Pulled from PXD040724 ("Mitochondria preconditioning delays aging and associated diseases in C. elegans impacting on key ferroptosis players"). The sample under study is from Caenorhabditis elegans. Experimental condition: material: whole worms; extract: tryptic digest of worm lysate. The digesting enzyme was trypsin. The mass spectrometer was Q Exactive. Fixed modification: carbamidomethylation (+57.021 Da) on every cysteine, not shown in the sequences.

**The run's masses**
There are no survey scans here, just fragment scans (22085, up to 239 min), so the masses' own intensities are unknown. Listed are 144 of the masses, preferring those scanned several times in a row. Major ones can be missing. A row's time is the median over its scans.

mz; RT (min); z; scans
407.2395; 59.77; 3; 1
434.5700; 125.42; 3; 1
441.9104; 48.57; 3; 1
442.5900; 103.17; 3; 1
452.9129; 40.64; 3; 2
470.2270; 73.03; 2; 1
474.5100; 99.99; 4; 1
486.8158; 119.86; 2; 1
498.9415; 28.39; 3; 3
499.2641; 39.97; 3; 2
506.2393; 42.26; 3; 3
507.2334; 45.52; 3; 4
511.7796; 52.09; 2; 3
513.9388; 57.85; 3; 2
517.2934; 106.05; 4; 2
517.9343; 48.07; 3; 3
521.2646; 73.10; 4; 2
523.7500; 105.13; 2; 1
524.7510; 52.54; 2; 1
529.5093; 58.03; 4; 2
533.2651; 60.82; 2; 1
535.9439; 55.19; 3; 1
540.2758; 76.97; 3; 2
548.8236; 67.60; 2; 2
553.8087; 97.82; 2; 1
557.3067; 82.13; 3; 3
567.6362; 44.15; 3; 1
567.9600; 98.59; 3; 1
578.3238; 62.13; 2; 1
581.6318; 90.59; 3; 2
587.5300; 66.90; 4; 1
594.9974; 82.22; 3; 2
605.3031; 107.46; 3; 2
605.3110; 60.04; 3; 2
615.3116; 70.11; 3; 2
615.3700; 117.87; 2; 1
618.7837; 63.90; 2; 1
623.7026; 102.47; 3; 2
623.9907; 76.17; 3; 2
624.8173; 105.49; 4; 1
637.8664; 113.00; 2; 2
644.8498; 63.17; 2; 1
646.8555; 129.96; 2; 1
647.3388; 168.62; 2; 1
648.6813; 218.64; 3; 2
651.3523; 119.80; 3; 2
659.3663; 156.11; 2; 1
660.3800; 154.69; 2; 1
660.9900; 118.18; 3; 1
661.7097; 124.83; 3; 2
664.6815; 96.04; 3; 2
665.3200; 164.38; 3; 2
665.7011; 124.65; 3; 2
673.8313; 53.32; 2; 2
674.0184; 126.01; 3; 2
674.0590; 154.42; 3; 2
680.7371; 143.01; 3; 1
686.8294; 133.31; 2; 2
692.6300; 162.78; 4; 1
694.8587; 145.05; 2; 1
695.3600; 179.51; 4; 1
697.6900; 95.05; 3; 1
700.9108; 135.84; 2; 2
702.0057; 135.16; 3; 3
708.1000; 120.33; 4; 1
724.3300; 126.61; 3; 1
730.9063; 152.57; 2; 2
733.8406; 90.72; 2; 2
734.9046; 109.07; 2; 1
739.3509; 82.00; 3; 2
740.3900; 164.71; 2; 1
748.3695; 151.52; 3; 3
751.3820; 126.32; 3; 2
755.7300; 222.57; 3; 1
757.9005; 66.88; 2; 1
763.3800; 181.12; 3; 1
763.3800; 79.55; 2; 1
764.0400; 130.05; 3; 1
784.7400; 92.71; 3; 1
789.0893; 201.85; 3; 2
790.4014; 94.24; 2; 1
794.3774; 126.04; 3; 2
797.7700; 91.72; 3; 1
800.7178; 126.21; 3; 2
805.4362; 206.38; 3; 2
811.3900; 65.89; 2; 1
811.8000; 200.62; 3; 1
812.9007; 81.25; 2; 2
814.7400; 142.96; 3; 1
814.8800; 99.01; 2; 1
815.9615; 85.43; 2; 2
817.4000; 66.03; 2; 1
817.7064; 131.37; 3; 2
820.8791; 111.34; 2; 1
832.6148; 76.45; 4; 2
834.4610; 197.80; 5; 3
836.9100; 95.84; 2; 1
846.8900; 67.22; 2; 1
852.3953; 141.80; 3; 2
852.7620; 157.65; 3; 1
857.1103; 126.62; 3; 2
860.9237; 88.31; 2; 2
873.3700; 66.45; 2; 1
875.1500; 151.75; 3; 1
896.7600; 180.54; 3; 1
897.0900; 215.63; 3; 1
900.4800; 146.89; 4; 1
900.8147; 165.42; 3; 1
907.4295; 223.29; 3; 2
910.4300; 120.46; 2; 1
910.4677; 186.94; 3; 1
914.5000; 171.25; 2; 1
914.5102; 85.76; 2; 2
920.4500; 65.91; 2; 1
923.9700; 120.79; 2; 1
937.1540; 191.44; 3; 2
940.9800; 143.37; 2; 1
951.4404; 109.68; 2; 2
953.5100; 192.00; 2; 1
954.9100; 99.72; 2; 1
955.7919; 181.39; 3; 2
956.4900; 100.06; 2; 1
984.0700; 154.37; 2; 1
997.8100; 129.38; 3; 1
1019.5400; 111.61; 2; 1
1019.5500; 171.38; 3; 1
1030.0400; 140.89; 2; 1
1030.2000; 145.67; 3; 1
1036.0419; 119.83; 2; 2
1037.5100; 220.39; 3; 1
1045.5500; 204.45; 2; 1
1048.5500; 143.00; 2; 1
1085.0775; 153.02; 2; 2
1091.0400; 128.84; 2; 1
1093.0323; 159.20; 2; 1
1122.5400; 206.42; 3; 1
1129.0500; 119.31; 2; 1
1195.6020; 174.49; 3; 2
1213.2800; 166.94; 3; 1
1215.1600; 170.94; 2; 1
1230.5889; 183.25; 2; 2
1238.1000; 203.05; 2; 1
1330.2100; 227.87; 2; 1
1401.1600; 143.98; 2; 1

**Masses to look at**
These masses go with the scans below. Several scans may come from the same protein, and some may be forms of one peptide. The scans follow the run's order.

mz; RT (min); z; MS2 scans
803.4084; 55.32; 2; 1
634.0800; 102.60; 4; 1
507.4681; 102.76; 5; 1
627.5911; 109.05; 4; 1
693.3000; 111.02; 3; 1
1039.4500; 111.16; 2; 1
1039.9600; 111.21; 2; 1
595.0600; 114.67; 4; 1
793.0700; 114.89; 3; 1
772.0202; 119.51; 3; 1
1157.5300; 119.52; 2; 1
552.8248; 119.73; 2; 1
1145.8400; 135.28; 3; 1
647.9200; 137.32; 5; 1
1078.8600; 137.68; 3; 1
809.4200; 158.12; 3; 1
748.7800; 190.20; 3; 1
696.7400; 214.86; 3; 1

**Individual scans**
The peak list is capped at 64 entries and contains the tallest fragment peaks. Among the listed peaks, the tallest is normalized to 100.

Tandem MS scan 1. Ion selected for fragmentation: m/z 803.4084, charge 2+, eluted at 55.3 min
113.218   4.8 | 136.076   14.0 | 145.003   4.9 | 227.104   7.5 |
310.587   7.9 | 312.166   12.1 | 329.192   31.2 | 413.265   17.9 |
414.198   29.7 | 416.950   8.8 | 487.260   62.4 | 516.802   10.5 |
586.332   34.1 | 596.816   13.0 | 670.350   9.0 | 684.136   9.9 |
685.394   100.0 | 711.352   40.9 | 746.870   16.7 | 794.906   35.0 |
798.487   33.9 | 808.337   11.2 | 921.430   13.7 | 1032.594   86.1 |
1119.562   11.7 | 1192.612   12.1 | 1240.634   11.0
Ions assigned: 329.192 [y3]; 487.260 [y5]; 586.332 [y6]; 685.394 [y7]; 798.487 [y8]; 1032.594 [y10]; 516.802 [y10++]; 596.816 [y11++]; 711.352 [y13++]; 746.870 [y14++]; 414.198 [b4]; 808.337 [b7]; 921.430 [b8]; 1119.562 [b10]; 312.166 [y3-NH3]; 794.906 [precursor-NH3++]
Putative peptide: LANDCPHIVVGTPGR
Assignment confidence: 0.99
Not ruled out: nothing close

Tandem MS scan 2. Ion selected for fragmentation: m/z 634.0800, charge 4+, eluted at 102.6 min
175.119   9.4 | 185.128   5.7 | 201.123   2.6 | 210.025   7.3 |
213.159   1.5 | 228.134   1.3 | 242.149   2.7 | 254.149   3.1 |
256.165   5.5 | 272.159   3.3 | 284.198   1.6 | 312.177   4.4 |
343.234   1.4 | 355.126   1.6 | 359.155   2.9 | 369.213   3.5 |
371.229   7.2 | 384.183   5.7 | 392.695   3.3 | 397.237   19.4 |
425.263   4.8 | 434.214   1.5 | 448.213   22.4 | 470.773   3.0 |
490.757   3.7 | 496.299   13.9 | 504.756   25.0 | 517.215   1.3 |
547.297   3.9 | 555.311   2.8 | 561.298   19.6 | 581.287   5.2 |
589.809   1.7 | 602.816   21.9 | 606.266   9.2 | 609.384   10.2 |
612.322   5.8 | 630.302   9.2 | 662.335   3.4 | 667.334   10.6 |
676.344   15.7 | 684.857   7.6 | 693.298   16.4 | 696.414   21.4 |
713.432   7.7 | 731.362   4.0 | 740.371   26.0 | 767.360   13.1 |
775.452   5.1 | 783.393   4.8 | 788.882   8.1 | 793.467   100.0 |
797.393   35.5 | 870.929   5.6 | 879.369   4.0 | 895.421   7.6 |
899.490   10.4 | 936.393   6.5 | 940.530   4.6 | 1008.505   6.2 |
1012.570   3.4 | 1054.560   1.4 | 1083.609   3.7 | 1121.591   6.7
Ions assigned: 175.119 [y1]; 312.177 [y2]; 425.263 [y3]; 496.299 [y4]; 609.384 [y5]; 696.414 [y6]; 793.467 [y7]; 397.237 [y7++]; 940.530 [y8]; 470.773 [y8++]; 517.215 [b4]; 630.302 [b5]; 767.360 [b6]; 384.183 [b6++]; 895.421 [b7]; 448.213 [b7++]; 1008.505 [b8]; 504.756 [b8++]; 1121.591 [b9]; 561.298 [b9++]; 676.344 [b11++]; 740.371 [b12++]; 797.393 [b13++]; 870.929 [b14++]; 775.452 [y7-H2O]; 602.816 [b10-H2O++]; 667.334 [b11-H2O++]; 731.362 [b12-H2O++]; 788.882 [b13-NH3++]; 185.128 [int AL]; 201.123 [int SI]; 242.149 [int QL]; 254.149 [int SIA-H2O]; 272.159 [int SIA]; 359.155 [int TEQ]; 369.213 [int PSIA]
Putative peptide: RCEALHQLLTEQNFPSIAIHR
Assignment confidence: 0.99
Not ruled out: nothing close
Probable second peptide in the scan: SPSALVASSYGWSGNMER (3+, m/z 633.63): 555.311 [b6]; 606.266 [y5]; 693.298 [y6]; 936.393 [y8]

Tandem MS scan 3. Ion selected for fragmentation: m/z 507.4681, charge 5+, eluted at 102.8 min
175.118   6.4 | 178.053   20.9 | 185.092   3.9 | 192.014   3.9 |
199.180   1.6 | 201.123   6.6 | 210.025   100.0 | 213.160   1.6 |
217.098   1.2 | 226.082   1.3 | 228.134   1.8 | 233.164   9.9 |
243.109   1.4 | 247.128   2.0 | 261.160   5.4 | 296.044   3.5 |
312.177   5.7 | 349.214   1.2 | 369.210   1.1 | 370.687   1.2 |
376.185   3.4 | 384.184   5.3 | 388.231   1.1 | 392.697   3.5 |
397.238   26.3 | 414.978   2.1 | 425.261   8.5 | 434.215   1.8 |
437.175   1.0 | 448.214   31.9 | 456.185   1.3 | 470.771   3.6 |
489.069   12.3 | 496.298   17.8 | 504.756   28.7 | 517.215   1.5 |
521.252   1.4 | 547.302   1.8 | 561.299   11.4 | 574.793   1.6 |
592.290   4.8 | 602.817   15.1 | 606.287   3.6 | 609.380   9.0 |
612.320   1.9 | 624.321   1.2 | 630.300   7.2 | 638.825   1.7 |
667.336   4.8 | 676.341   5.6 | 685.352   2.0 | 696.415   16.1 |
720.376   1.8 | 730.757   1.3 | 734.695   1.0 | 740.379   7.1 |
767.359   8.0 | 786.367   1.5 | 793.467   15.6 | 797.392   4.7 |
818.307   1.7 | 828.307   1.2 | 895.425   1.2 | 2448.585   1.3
The same neutral mass as scan 2, at another charge and at about the same time. Shared peaks include that scan's y2, y3, y4, y5, y6, y7, y7++ and y8++.
Ions assigned: 175.118 [y1]; 312.177 [y2]; 425.261 [y3]; 496.298 [y4]; 609.380 [y5]; 696.415 [y6]; 793.467 [y7]; 397.238 [y7++]; 470.771 [y8++]; 517.215 [b4]; 630.300 [b5]; 767.359 [b6]; 384.184 [b6++]; 895.425 [b7]; 448.214 [b7++]; 504.756 [b8++]; 561.299 [b9++]; 676.341 [b11++]; 740.379 [b12++]; 797.392 [b13++]; 388.231 [y7-H2O++]; 602.817 [b10-H2O++]; 667.336 [b11-H2O++]; 185.092 [int PS]; 201.123 [int SI]; 243.109 [int QN]; 369.210 [int PSIA]
Putative peptide: RCEALHQLLTEQNFPSIAIHR
Assignment confidence: 0.99
Not ruled out: nothing close

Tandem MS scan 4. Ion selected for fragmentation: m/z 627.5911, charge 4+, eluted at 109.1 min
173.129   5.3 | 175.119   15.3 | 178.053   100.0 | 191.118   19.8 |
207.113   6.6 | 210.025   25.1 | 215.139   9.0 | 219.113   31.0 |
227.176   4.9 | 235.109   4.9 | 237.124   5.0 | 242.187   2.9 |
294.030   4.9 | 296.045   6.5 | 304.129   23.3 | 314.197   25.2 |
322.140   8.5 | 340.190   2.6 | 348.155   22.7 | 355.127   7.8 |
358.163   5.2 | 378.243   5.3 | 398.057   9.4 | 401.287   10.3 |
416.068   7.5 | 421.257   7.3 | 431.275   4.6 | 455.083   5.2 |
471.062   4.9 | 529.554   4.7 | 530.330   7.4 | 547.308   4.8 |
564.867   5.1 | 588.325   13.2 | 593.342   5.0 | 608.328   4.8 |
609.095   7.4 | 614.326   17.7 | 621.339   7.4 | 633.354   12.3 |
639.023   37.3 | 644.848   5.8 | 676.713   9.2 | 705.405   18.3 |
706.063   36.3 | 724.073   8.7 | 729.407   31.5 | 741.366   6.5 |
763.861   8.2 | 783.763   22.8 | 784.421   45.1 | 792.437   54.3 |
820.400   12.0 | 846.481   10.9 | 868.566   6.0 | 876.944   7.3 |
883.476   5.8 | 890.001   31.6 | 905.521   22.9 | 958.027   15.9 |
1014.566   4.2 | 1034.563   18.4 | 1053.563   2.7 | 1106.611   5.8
Ions assigned: 175.119 [y1]; 401.287 [y3]; 530.330 [y4]; 314.197 [y5++]; 378.243 [y6++]; 868.566 [y7]; 564.867 [y9++]; 593.342 [y15+++]; 958.027 [y16++]; 639.023 [y16+++]; 1014.566 [y17++]; 676.713 [y17+++]; 729.407 [y19+++]; 547.308 [y19++++]; 783.763 [y20+++]; 322.140 [b3]; 763.861 [b14++]; 820.400 [b15++]; 876.944 [b16++]; 304.129 [b3-H2O]; 340.190 [int PEI]
Putative peptide: GTYASIHSSGFRDFLLKPEILR
Assignment confidence: 0.99
Not ruled out: nothing close

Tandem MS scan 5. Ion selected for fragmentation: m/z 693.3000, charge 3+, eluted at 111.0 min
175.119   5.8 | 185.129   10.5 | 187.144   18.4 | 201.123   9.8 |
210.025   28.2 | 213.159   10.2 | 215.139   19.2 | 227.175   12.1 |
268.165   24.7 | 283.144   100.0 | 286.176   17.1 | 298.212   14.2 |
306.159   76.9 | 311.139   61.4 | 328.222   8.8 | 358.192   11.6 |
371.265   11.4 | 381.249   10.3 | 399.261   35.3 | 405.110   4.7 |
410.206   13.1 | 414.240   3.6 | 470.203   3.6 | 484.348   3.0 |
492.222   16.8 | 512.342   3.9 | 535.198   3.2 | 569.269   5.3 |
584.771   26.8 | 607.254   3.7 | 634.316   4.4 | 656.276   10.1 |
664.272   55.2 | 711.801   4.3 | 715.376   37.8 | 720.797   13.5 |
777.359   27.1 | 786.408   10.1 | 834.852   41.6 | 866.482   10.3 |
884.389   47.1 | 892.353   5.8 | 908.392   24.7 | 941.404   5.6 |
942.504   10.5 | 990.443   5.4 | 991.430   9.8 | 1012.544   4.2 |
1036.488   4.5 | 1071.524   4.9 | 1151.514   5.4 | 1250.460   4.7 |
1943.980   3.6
Ions assigned: 175.119 [y1]; 306.159 [y2]; 492.222 [y4]; 607.254 [y5]; 664.272 [y6]; 777.359 [y7]; 908.392 [y8]; 1036.488 [y9]; 1151.514 [y10]; 656.276 [y11++]; 720.797 [y12++]; 834.852 [y14++]; 884.389 [y15++]; 311.139 [b2]; 410.206 [b3]; 283.144 [a2]; 213.159 [int VL]; 535.198 [int CDKM]
Putative peptide: YFVLDECDKMIGDADMR
Assignment confidence: 0.90
Not ruled out: nothing close

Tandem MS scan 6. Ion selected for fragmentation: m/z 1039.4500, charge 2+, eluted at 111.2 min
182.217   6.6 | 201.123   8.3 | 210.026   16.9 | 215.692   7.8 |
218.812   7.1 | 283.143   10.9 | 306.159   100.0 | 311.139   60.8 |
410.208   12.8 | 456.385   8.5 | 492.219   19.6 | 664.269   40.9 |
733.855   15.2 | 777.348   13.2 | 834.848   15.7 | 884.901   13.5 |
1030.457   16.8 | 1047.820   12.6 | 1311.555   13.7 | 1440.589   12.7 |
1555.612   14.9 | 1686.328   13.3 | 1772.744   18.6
The same neutral mass as scan 5, in a different charge state and at about the same time. The peaks in common include scan 5's b2, b3, y2, y4, y6, y7 and y14++.
Ions assigned: 306.159 [y2]; 492.219 [y4]; 664.269 [y6]; 777.348 [y7]; 1311.555 [y11]; 1440.589 [y12]; 1555.612 [y13]; 834.848 [y14++]; 311.139 [b2]; 410.208 [b3]; 1772.744 [b15]; 283.143 [a2]; 1030.457 [precursor-H2O++]
Putative peptide: YFVLDECDKMIGDADMR
Assignment confidence: 0.99
Not ruled out: nothing close

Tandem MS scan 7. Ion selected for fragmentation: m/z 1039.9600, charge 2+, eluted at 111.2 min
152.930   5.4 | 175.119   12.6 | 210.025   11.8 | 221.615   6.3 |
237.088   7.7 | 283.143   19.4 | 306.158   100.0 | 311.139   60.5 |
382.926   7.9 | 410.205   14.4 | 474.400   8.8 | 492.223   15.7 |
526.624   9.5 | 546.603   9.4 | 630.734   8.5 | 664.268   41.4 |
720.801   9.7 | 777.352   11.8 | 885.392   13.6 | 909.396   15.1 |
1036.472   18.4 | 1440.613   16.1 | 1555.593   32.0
Ions assigned: 175.119 [y1]; 306.158 [y2]; 492.223 [y4]; 664.268 [y6]; 777.352 [y7]; 1036.472 [y9]; 1440.613 [y12]; 720.801 [y12++]; 1555.593 [y13]; 311.139 [b2]; 410.205 [b3]; 909.396 [b7-H2O]; 283.143 [a2]
Putative peptide: YFVLDECDKMIGDADMR with an M+1 precursor
Assignment confidence: 0.99
Not ruled out: nothing close

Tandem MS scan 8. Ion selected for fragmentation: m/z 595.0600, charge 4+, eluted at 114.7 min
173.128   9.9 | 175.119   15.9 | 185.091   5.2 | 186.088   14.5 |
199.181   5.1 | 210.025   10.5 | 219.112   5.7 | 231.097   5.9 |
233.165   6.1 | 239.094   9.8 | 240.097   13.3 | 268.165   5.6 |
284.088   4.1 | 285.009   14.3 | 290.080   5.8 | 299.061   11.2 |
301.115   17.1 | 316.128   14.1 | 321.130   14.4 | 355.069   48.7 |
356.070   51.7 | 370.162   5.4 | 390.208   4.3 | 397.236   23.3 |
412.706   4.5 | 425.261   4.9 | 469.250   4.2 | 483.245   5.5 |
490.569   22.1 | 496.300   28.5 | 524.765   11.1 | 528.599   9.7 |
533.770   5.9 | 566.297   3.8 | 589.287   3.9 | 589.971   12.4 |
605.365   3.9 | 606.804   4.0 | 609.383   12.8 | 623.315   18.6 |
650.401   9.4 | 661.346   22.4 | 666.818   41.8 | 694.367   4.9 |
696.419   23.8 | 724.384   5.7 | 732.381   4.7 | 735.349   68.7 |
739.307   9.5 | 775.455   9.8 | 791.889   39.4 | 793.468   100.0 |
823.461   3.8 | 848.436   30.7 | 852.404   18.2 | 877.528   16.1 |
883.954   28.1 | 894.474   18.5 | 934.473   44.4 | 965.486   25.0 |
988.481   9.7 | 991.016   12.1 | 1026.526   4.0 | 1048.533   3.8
Relative to scan 2, this peptide measures about 156.08 Da lighter. Recurring here: that scan's y1, y3, y4, y5, y6, y7 and y7++.
Ions assigned: 175.119 [y1]; 425.261 [y3]; 496.300 [y4]; 609.383 [y5]; 696.419 [y6]; 793.468 [y7]; 397.236 [y7++]; 290.080 [b2]; 370.162 [b6++]; 852.404 [b7]; 965.486 [b8]; 483.245 [b8++]; 533.770 [b9++]; 775.455 [y7-H2O]; 1048.533 [b9-H2O]; 524.765 [b9-H2O++]; 589.287 [b10-H2O++]
Putative peptide: CEALHQLLTEQNFPSIAIHR
Assignment confidence: 0.99
Not ruled out: nothing close

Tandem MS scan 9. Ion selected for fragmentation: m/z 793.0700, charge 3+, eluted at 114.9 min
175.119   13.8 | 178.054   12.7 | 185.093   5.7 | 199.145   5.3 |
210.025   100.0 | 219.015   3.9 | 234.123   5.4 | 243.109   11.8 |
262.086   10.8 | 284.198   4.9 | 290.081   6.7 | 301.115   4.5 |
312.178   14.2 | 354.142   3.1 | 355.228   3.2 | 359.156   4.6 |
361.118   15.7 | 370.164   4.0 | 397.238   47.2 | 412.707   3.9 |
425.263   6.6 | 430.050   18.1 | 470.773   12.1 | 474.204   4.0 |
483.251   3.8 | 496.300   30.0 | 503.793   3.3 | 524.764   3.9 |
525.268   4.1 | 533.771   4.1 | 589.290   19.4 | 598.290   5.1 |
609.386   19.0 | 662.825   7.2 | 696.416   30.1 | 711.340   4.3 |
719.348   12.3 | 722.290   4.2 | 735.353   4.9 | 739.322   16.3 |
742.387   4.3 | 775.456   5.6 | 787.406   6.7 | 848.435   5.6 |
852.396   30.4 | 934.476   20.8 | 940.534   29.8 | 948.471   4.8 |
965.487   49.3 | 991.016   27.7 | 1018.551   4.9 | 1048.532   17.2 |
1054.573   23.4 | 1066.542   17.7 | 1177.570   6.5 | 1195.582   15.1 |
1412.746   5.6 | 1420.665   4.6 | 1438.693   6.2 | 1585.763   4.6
The same neutral mass as scan 8, at another charge and at about the same time. The peaks in common include scan 8's b8++, b9++, y1, y3, y4, y5, y6 and y7++.
Ions assigned: 175.119 [y1]; 312.178 [y2]; 425.263 [y3]; 496.300 [y4]; 609.386 [y5]; 696.416 [y6]; 397.238 [y7++]; 940.534 [y8]; 470.773 [y8++]; 1054.573 [y9]; 1412.746 [y12]; 290.081 [b2]; 361.118 [b3]; 474.204 [b4]; 739.322 [b6]; 370.164 [b6++]; 852.396 [b7]; 965.487 [b8]; 483.251 [b8++]; 1066.542 [b9]; 533.771 [b9++]; 1195.582 [b10]; 598.290 [b10++]; 719.348 [b12++]; 775.456 [y7-H2O]; 722.290 [b6-NH3]; 948.471 [b8-NH3]; 1048.532 [b9-H2O]; 524.764 [b9-H2O++]; 1177.570 [b10-H2O]; 589.290 [b10-H2O++]; 1420.665 [b12-NH3]; 262.086 [a2]; 787.406 [precursor-NH3+++]; 185.093 [int PS]; 243.109 [int QN]; 359.156 [int TEQ]; 525.268 [b9-H2O++ M+1]
Putative peptide: CEALHQLLTEQNFPSIAIHR
Assignment confidence: 0.99
Not ruled out: nothing close

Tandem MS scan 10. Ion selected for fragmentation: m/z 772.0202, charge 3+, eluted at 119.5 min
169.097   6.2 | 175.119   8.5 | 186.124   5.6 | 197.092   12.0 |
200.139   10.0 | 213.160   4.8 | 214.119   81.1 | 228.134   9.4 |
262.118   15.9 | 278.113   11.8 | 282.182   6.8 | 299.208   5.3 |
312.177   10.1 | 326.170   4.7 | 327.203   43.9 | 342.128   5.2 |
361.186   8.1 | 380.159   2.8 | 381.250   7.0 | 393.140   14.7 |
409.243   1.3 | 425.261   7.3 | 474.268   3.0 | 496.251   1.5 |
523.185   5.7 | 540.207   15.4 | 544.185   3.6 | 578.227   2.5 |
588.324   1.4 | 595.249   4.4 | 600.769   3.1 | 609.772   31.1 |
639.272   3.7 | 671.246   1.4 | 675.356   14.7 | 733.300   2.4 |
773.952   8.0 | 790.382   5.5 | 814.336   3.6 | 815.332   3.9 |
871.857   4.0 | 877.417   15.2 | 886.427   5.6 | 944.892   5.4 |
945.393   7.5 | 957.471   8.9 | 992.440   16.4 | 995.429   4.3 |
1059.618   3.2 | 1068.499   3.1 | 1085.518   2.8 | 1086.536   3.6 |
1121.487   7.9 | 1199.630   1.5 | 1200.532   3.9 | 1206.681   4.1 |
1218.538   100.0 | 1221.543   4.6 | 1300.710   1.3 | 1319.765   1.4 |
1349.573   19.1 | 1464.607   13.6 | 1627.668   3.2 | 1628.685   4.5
Ions assigned: 175.119 [y1]; 312.177 [y2]; 425.261 [y3]; 588.324 [y4]; 675.356 [y5]; 790.382 [y6]; 877.417 [y7]; 992.440 [y8]; 1121.487 [y9]; 1218.538 [y10]; 609.772 [y10++]; 1349.573 [y11]; 1464.607 [y12]; 1627.668 [y13]; 814.336 [y13++]; 944.892 [y15++]; 214.119 [b2]; 327.203 [b3]; 1200.532 [y10-H2O]; 600.769 [y10-H2O++]; 197.092 [b2-NH3]; 409.243 [b4-NH3]; 186.124 [a2]; 299.208 [a3]; 200.139 [int NI-CO]; 213.160 [int IV]; 228.134 [int NI]; 262.118 [int FN]; 278.113 [int NY]; 342.128 [int PED]; 361.186 [int VFN]; 393.140 [int NYD]; 474.268 [int NIVF]; 540.207 [int FNYD]; 544.185 [int PEDSD]; 945.393 [y15++ M+1]; 1628.685 [y13 M+1]
Putative peptide: VNIVFNYDMPEDSDSYLHR
Assignment confidence: 0.99
Not ruled out: nothing close

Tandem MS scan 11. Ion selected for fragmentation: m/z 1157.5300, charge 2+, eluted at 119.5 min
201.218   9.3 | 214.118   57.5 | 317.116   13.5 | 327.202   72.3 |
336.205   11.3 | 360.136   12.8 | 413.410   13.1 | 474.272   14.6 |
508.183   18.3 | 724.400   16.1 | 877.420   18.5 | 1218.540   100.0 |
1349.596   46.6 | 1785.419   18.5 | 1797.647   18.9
Same neutral mass as scan 10, at another charge and at about the same time. Shared peaks include scan 10's b2, b3, y7, y10 and y11.
Ions assigned: 877.420 [y7]; 1218.540 [y10]; 1349.596 [y11]; 214.118 [b2]; 327.202 [b3]; 474.272 [int NIVF]
Putative peptide: VNIVFNYDMPEDSDSYLHR
Assignment confidence: 0.90
Not ruled out: nothing close

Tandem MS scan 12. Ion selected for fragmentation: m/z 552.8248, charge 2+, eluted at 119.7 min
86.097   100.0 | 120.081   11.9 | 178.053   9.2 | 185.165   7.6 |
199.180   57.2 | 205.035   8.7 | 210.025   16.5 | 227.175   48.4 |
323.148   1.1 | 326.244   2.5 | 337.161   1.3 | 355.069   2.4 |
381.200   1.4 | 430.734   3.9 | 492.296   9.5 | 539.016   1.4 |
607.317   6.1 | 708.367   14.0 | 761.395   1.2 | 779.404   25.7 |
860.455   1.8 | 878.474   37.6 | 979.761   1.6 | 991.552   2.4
Ions assigned: 492.296 [y4]; 607.317 [y5]; 708.367 [y6]; 779.404 [y7]; 878.474 [y8]; 991.552 [y9]; 227.175 [b2]; 326.244 [b3]; 761.395 [y7-H2O]; 381.200 [y7-H2O++]; 860.455 [y8-H2O]; 430.734 [y8-H2O++]; 199.180 [a2]; 86.097 [immonium L/I]; 120.081 [immonium F]
Putative peptide: ILVATDLFGR
Assignment confidence: 0.99
Not ruled out: nothing close

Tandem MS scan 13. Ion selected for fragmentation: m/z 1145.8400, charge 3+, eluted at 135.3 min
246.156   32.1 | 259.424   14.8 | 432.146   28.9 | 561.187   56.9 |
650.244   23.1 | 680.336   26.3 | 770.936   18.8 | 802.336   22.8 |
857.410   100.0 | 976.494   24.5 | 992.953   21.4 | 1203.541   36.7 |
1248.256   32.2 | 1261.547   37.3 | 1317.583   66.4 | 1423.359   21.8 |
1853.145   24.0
Ions assigned: 246.156 [y2]; 857.410 [y9]; 992.953 [y18++]; 1203.541 [y21++]; 1317.583 [y23++]; 432.146 [b3]; 561.187 [b4]; 802.336 [b6]
Putative peptide: (ac)-MEEEQLLDYEEEQEEIQDKQPEVGGGDAR
Assignment confidence: 0.90
Not ruled out: nothing close

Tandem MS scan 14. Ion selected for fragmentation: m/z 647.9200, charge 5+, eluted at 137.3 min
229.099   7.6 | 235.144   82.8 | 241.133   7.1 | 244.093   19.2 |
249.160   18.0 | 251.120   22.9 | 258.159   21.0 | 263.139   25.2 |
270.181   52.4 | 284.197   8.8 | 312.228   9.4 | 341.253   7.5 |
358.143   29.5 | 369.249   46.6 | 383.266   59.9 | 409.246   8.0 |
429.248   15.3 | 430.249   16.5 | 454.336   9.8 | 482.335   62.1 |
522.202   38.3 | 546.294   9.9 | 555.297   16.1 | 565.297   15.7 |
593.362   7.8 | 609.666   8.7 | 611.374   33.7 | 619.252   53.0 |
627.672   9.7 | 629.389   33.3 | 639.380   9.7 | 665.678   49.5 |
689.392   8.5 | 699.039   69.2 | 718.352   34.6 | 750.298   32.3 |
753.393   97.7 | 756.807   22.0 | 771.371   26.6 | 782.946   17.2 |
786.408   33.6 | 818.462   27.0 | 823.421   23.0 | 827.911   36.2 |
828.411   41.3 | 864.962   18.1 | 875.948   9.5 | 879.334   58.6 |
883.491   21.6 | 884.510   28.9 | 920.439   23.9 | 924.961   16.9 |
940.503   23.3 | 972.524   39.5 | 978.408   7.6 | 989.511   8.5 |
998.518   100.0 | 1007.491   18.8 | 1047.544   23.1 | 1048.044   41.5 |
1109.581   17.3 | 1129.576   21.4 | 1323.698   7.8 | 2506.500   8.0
Ions assigned: 409.246 [y3]; 546.294 [y4]; 972.524 [y8]; 1109.581 [y9]; 555.297 [y9++]; 1323.698 [y11]; 782.946 [y13++]; 818.462 [y14++]; 940.503 [y16++]; 665.678 [y17+++]; 1047.544 [y18++]; 522.202 [b4]; 619.252 [b5]; 750.298 [b6]; 879.334 [b7]; 978.408 [b8]; 989.511 [y17-NH3++]; 251.120 [a2]; 358.143 [int PME]; 1048.044 [y18++ M+1]
Putative peptide: FMQDPMEVYVDDEAKLTLHGLQQHYVK with an M+1 precursor
Assignment confidence: 0.99
Not ruled out: nothing close

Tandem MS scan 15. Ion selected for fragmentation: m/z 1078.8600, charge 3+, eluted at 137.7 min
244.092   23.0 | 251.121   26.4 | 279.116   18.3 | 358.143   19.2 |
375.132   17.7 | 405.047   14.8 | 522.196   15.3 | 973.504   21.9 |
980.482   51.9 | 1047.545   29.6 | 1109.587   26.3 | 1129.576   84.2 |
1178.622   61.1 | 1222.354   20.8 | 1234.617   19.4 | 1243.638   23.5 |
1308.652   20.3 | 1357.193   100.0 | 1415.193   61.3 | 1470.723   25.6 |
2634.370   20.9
Ions assigned: 1109.587 [y9]; 1047.545 [y18++]; 1178.622 [y20++]; 1308.652 [y22++]; 1357.193 [y23++]; 279.116 [b2]; 522.196 [b4]; 1234.617 [y21-NH3++]; 251.121 [a2]; 244.092 [int QD]; 358.143 [int PME]; 375.132 [int MQD]
Putative peptide: FMQDPMEVYVDDEAKLTLHGLQQHYVK
Assignment confidence: 0.60
Not ruled out: nothing close

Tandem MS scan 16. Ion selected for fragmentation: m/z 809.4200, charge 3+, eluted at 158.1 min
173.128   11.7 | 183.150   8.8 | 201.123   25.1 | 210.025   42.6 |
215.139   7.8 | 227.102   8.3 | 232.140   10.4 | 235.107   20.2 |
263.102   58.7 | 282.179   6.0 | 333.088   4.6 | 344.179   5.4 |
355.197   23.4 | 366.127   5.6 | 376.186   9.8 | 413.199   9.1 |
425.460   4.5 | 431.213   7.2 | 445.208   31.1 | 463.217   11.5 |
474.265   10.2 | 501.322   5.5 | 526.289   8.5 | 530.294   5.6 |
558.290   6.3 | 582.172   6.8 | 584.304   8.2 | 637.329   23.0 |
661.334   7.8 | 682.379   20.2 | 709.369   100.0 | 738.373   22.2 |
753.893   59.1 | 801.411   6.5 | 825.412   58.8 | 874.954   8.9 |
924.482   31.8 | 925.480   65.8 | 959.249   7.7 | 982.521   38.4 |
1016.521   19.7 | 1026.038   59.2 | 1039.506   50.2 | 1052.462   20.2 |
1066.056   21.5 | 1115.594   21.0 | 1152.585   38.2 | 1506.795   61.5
Ions assigned: 232.140 [y2]; 474.265 [y4]; 637.329 [y5]; 738.373 [y6]; 825.412 [y7]; 924.482 [y8]; 1039.506 [y9]; 1152.585 [y10]; 753.893 [y13++]; 874.954 [y15++]; 925.480 [y16++]; 263.102 [b2]; 376.186 [b3]; 463.217 [b4]; 1016.521 [b9]; 445.208 [b4-H2O]; 558.290 [b5-H2O]; 235.107 [a2]; 173.128 [int IS-CO]; 201.123 [int IS]; 215.139 [int IT]; 227.102 [int PE]; 344.179 [int ITE]; 355.197 [int PEK]; 431.213 [int SITE]; 682.379 [int PEKIDV]
Putative peptide: FDISITELPEKIDVSTYIEGR with an M+1 precursor
Assignment confidence: 0.99
Not ruled out: nothing close

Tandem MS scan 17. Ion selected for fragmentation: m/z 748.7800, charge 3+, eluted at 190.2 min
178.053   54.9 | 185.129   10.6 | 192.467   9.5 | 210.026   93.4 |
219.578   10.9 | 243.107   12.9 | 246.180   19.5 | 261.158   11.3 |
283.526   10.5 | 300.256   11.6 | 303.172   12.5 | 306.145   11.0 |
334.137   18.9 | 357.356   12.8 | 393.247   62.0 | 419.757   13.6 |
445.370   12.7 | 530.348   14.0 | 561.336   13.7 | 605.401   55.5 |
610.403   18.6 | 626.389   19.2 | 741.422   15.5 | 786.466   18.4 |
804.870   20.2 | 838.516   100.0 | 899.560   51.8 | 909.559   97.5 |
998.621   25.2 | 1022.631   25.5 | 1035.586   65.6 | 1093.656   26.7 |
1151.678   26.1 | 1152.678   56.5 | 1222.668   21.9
Ions assigned: 246.180 [y2]; 393.247 [y3]; 605.401 [y5]; 1093.656 [y9]; 1222.668 [y10]; 610.403 [b5]; 838.516 [b7]; 419.757 [b7++]; 909.559 [b8]; 1022.631 [b9]; 1151.678 [b10]; 1035.586 [y18-H2O++]; 185.129 [int AL]; 243.107 [int NQ]; 261.158 [int IF]
Putative peptide: RLLNLLDALEFNQVVIFVK
Assignment confidence: 0.90
Not ruled out: nothing close

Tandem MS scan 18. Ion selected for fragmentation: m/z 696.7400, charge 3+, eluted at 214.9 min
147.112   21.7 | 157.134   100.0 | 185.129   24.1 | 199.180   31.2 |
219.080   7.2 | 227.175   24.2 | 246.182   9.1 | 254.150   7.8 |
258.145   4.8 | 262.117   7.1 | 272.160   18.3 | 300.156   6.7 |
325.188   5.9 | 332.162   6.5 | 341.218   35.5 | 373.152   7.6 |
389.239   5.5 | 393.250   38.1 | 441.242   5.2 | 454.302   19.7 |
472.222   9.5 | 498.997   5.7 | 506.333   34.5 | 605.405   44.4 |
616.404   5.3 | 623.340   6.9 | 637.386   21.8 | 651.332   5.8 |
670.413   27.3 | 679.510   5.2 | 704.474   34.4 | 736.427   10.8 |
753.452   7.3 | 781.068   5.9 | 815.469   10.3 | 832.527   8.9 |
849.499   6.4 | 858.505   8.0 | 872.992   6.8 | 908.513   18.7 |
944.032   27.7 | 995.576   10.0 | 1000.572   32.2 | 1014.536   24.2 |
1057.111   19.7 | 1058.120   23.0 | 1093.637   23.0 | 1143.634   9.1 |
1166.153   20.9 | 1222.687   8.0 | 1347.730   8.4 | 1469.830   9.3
Against scan 17, this peptide measures about 156.12 Da lighter. The peaks in common include that scan's y2, y3, y5, y9 and y10. Shifted by that mass: scan 17's b8 to 753.452 (b7 here), b10 to 995.576 (b9 here).
Ions assigned: 147.112 [y1]; 246.182 [y2]; 393.250 [y3]; 506.333 [y4]; 605.405 [y5]; 704.474 [y6]; 832.527 [y7]; 1093.637 [y9]; 1222.687 [y10]; 227.175 [b2]; 341.218 [b3]; 454.302 [b4]; 753.452 [b7]; 995.576 [b9]; 736.427 [b7-NH3]; 849.499 [b8-NH3]; 199.180 [a2]; 157.134 [int AL-CO]; 185.129 [int AL]; 262.117 [int FN]; 300.156 [int LDA]; 441.242 [int NQVV]
Putative peptide: LLNLLDALEFNQVVIFVK
Assignment confidence: 0.99
Not ruled out: nothing close

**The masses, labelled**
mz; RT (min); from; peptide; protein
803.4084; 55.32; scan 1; LANDCPHIVVGTPGR; hel-1
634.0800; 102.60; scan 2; RCEALHQLLTEQNFPSIAIHR; hel-1
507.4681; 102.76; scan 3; RCEALHQLLTEQNFPSIAIHR; hel-1
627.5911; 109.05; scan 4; GTYASIHSSGFRDFLLKPEILR; hel-1
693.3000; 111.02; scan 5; YFVLDECDKMIGDADMR; hel-1
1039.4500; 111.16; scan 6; YFVLDECDKMIGDADMR; hel-1
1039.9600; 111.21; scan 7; YFVLDECDKMIGDADMR with an M+1 precursor; hel-1
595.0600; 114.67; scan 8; CEALHQLLTEQNFPSIAIHR; hel-1
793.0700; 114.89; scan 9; CEALHQLLTEQNFPSIAIHR; hel-1
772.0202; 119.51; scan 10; VNIVFNYDMPEDSDSYLHR; hel-1
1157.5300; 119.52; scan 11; VNIVFNYDMPEDSDSYLHR; hel-1
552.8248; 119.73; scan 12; ILVATDLFGR; hel-1
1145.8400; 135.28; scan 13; (ac)-MEEEQLLDYEEEQEEIQDKQPEVGGGDAR; hel-1
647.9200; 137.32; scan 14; FMQDPMEVYVDDEAKLTLHGLQQHYVK with an M+1 precursor; hel-1
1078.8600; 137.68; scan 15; FMQDPMEVYVDDEAKLTLHGLQQHYVK (uncertain); hel-1, if the peptide is right
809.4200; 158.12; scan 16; FDISITELPEKIDVSTYIEGR with an M+1 precursor; hel-1
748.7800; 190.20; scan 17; RLLNLLDALEFNQVVIFVK; hel-1
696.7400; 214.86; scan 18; LLNLLDALEFNQVVIFVK; hel-1

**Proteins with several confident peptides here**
- Scans 1, 2, 3, 4, 5, 6, 7, 8, 9, 10, 11, 12, 13, 14, 16, 17 and 18: 12 peptides of Spliceosome RNA helicase DDX39B homolog (hel-1, Q18212). These scans cover residues 1-29, 33-54, 157-171, 188-204, 238-264, 273-291, 295-315, 336-345, 352-370 and 403-423 of its 425 residues. Scan 15 may belong here too.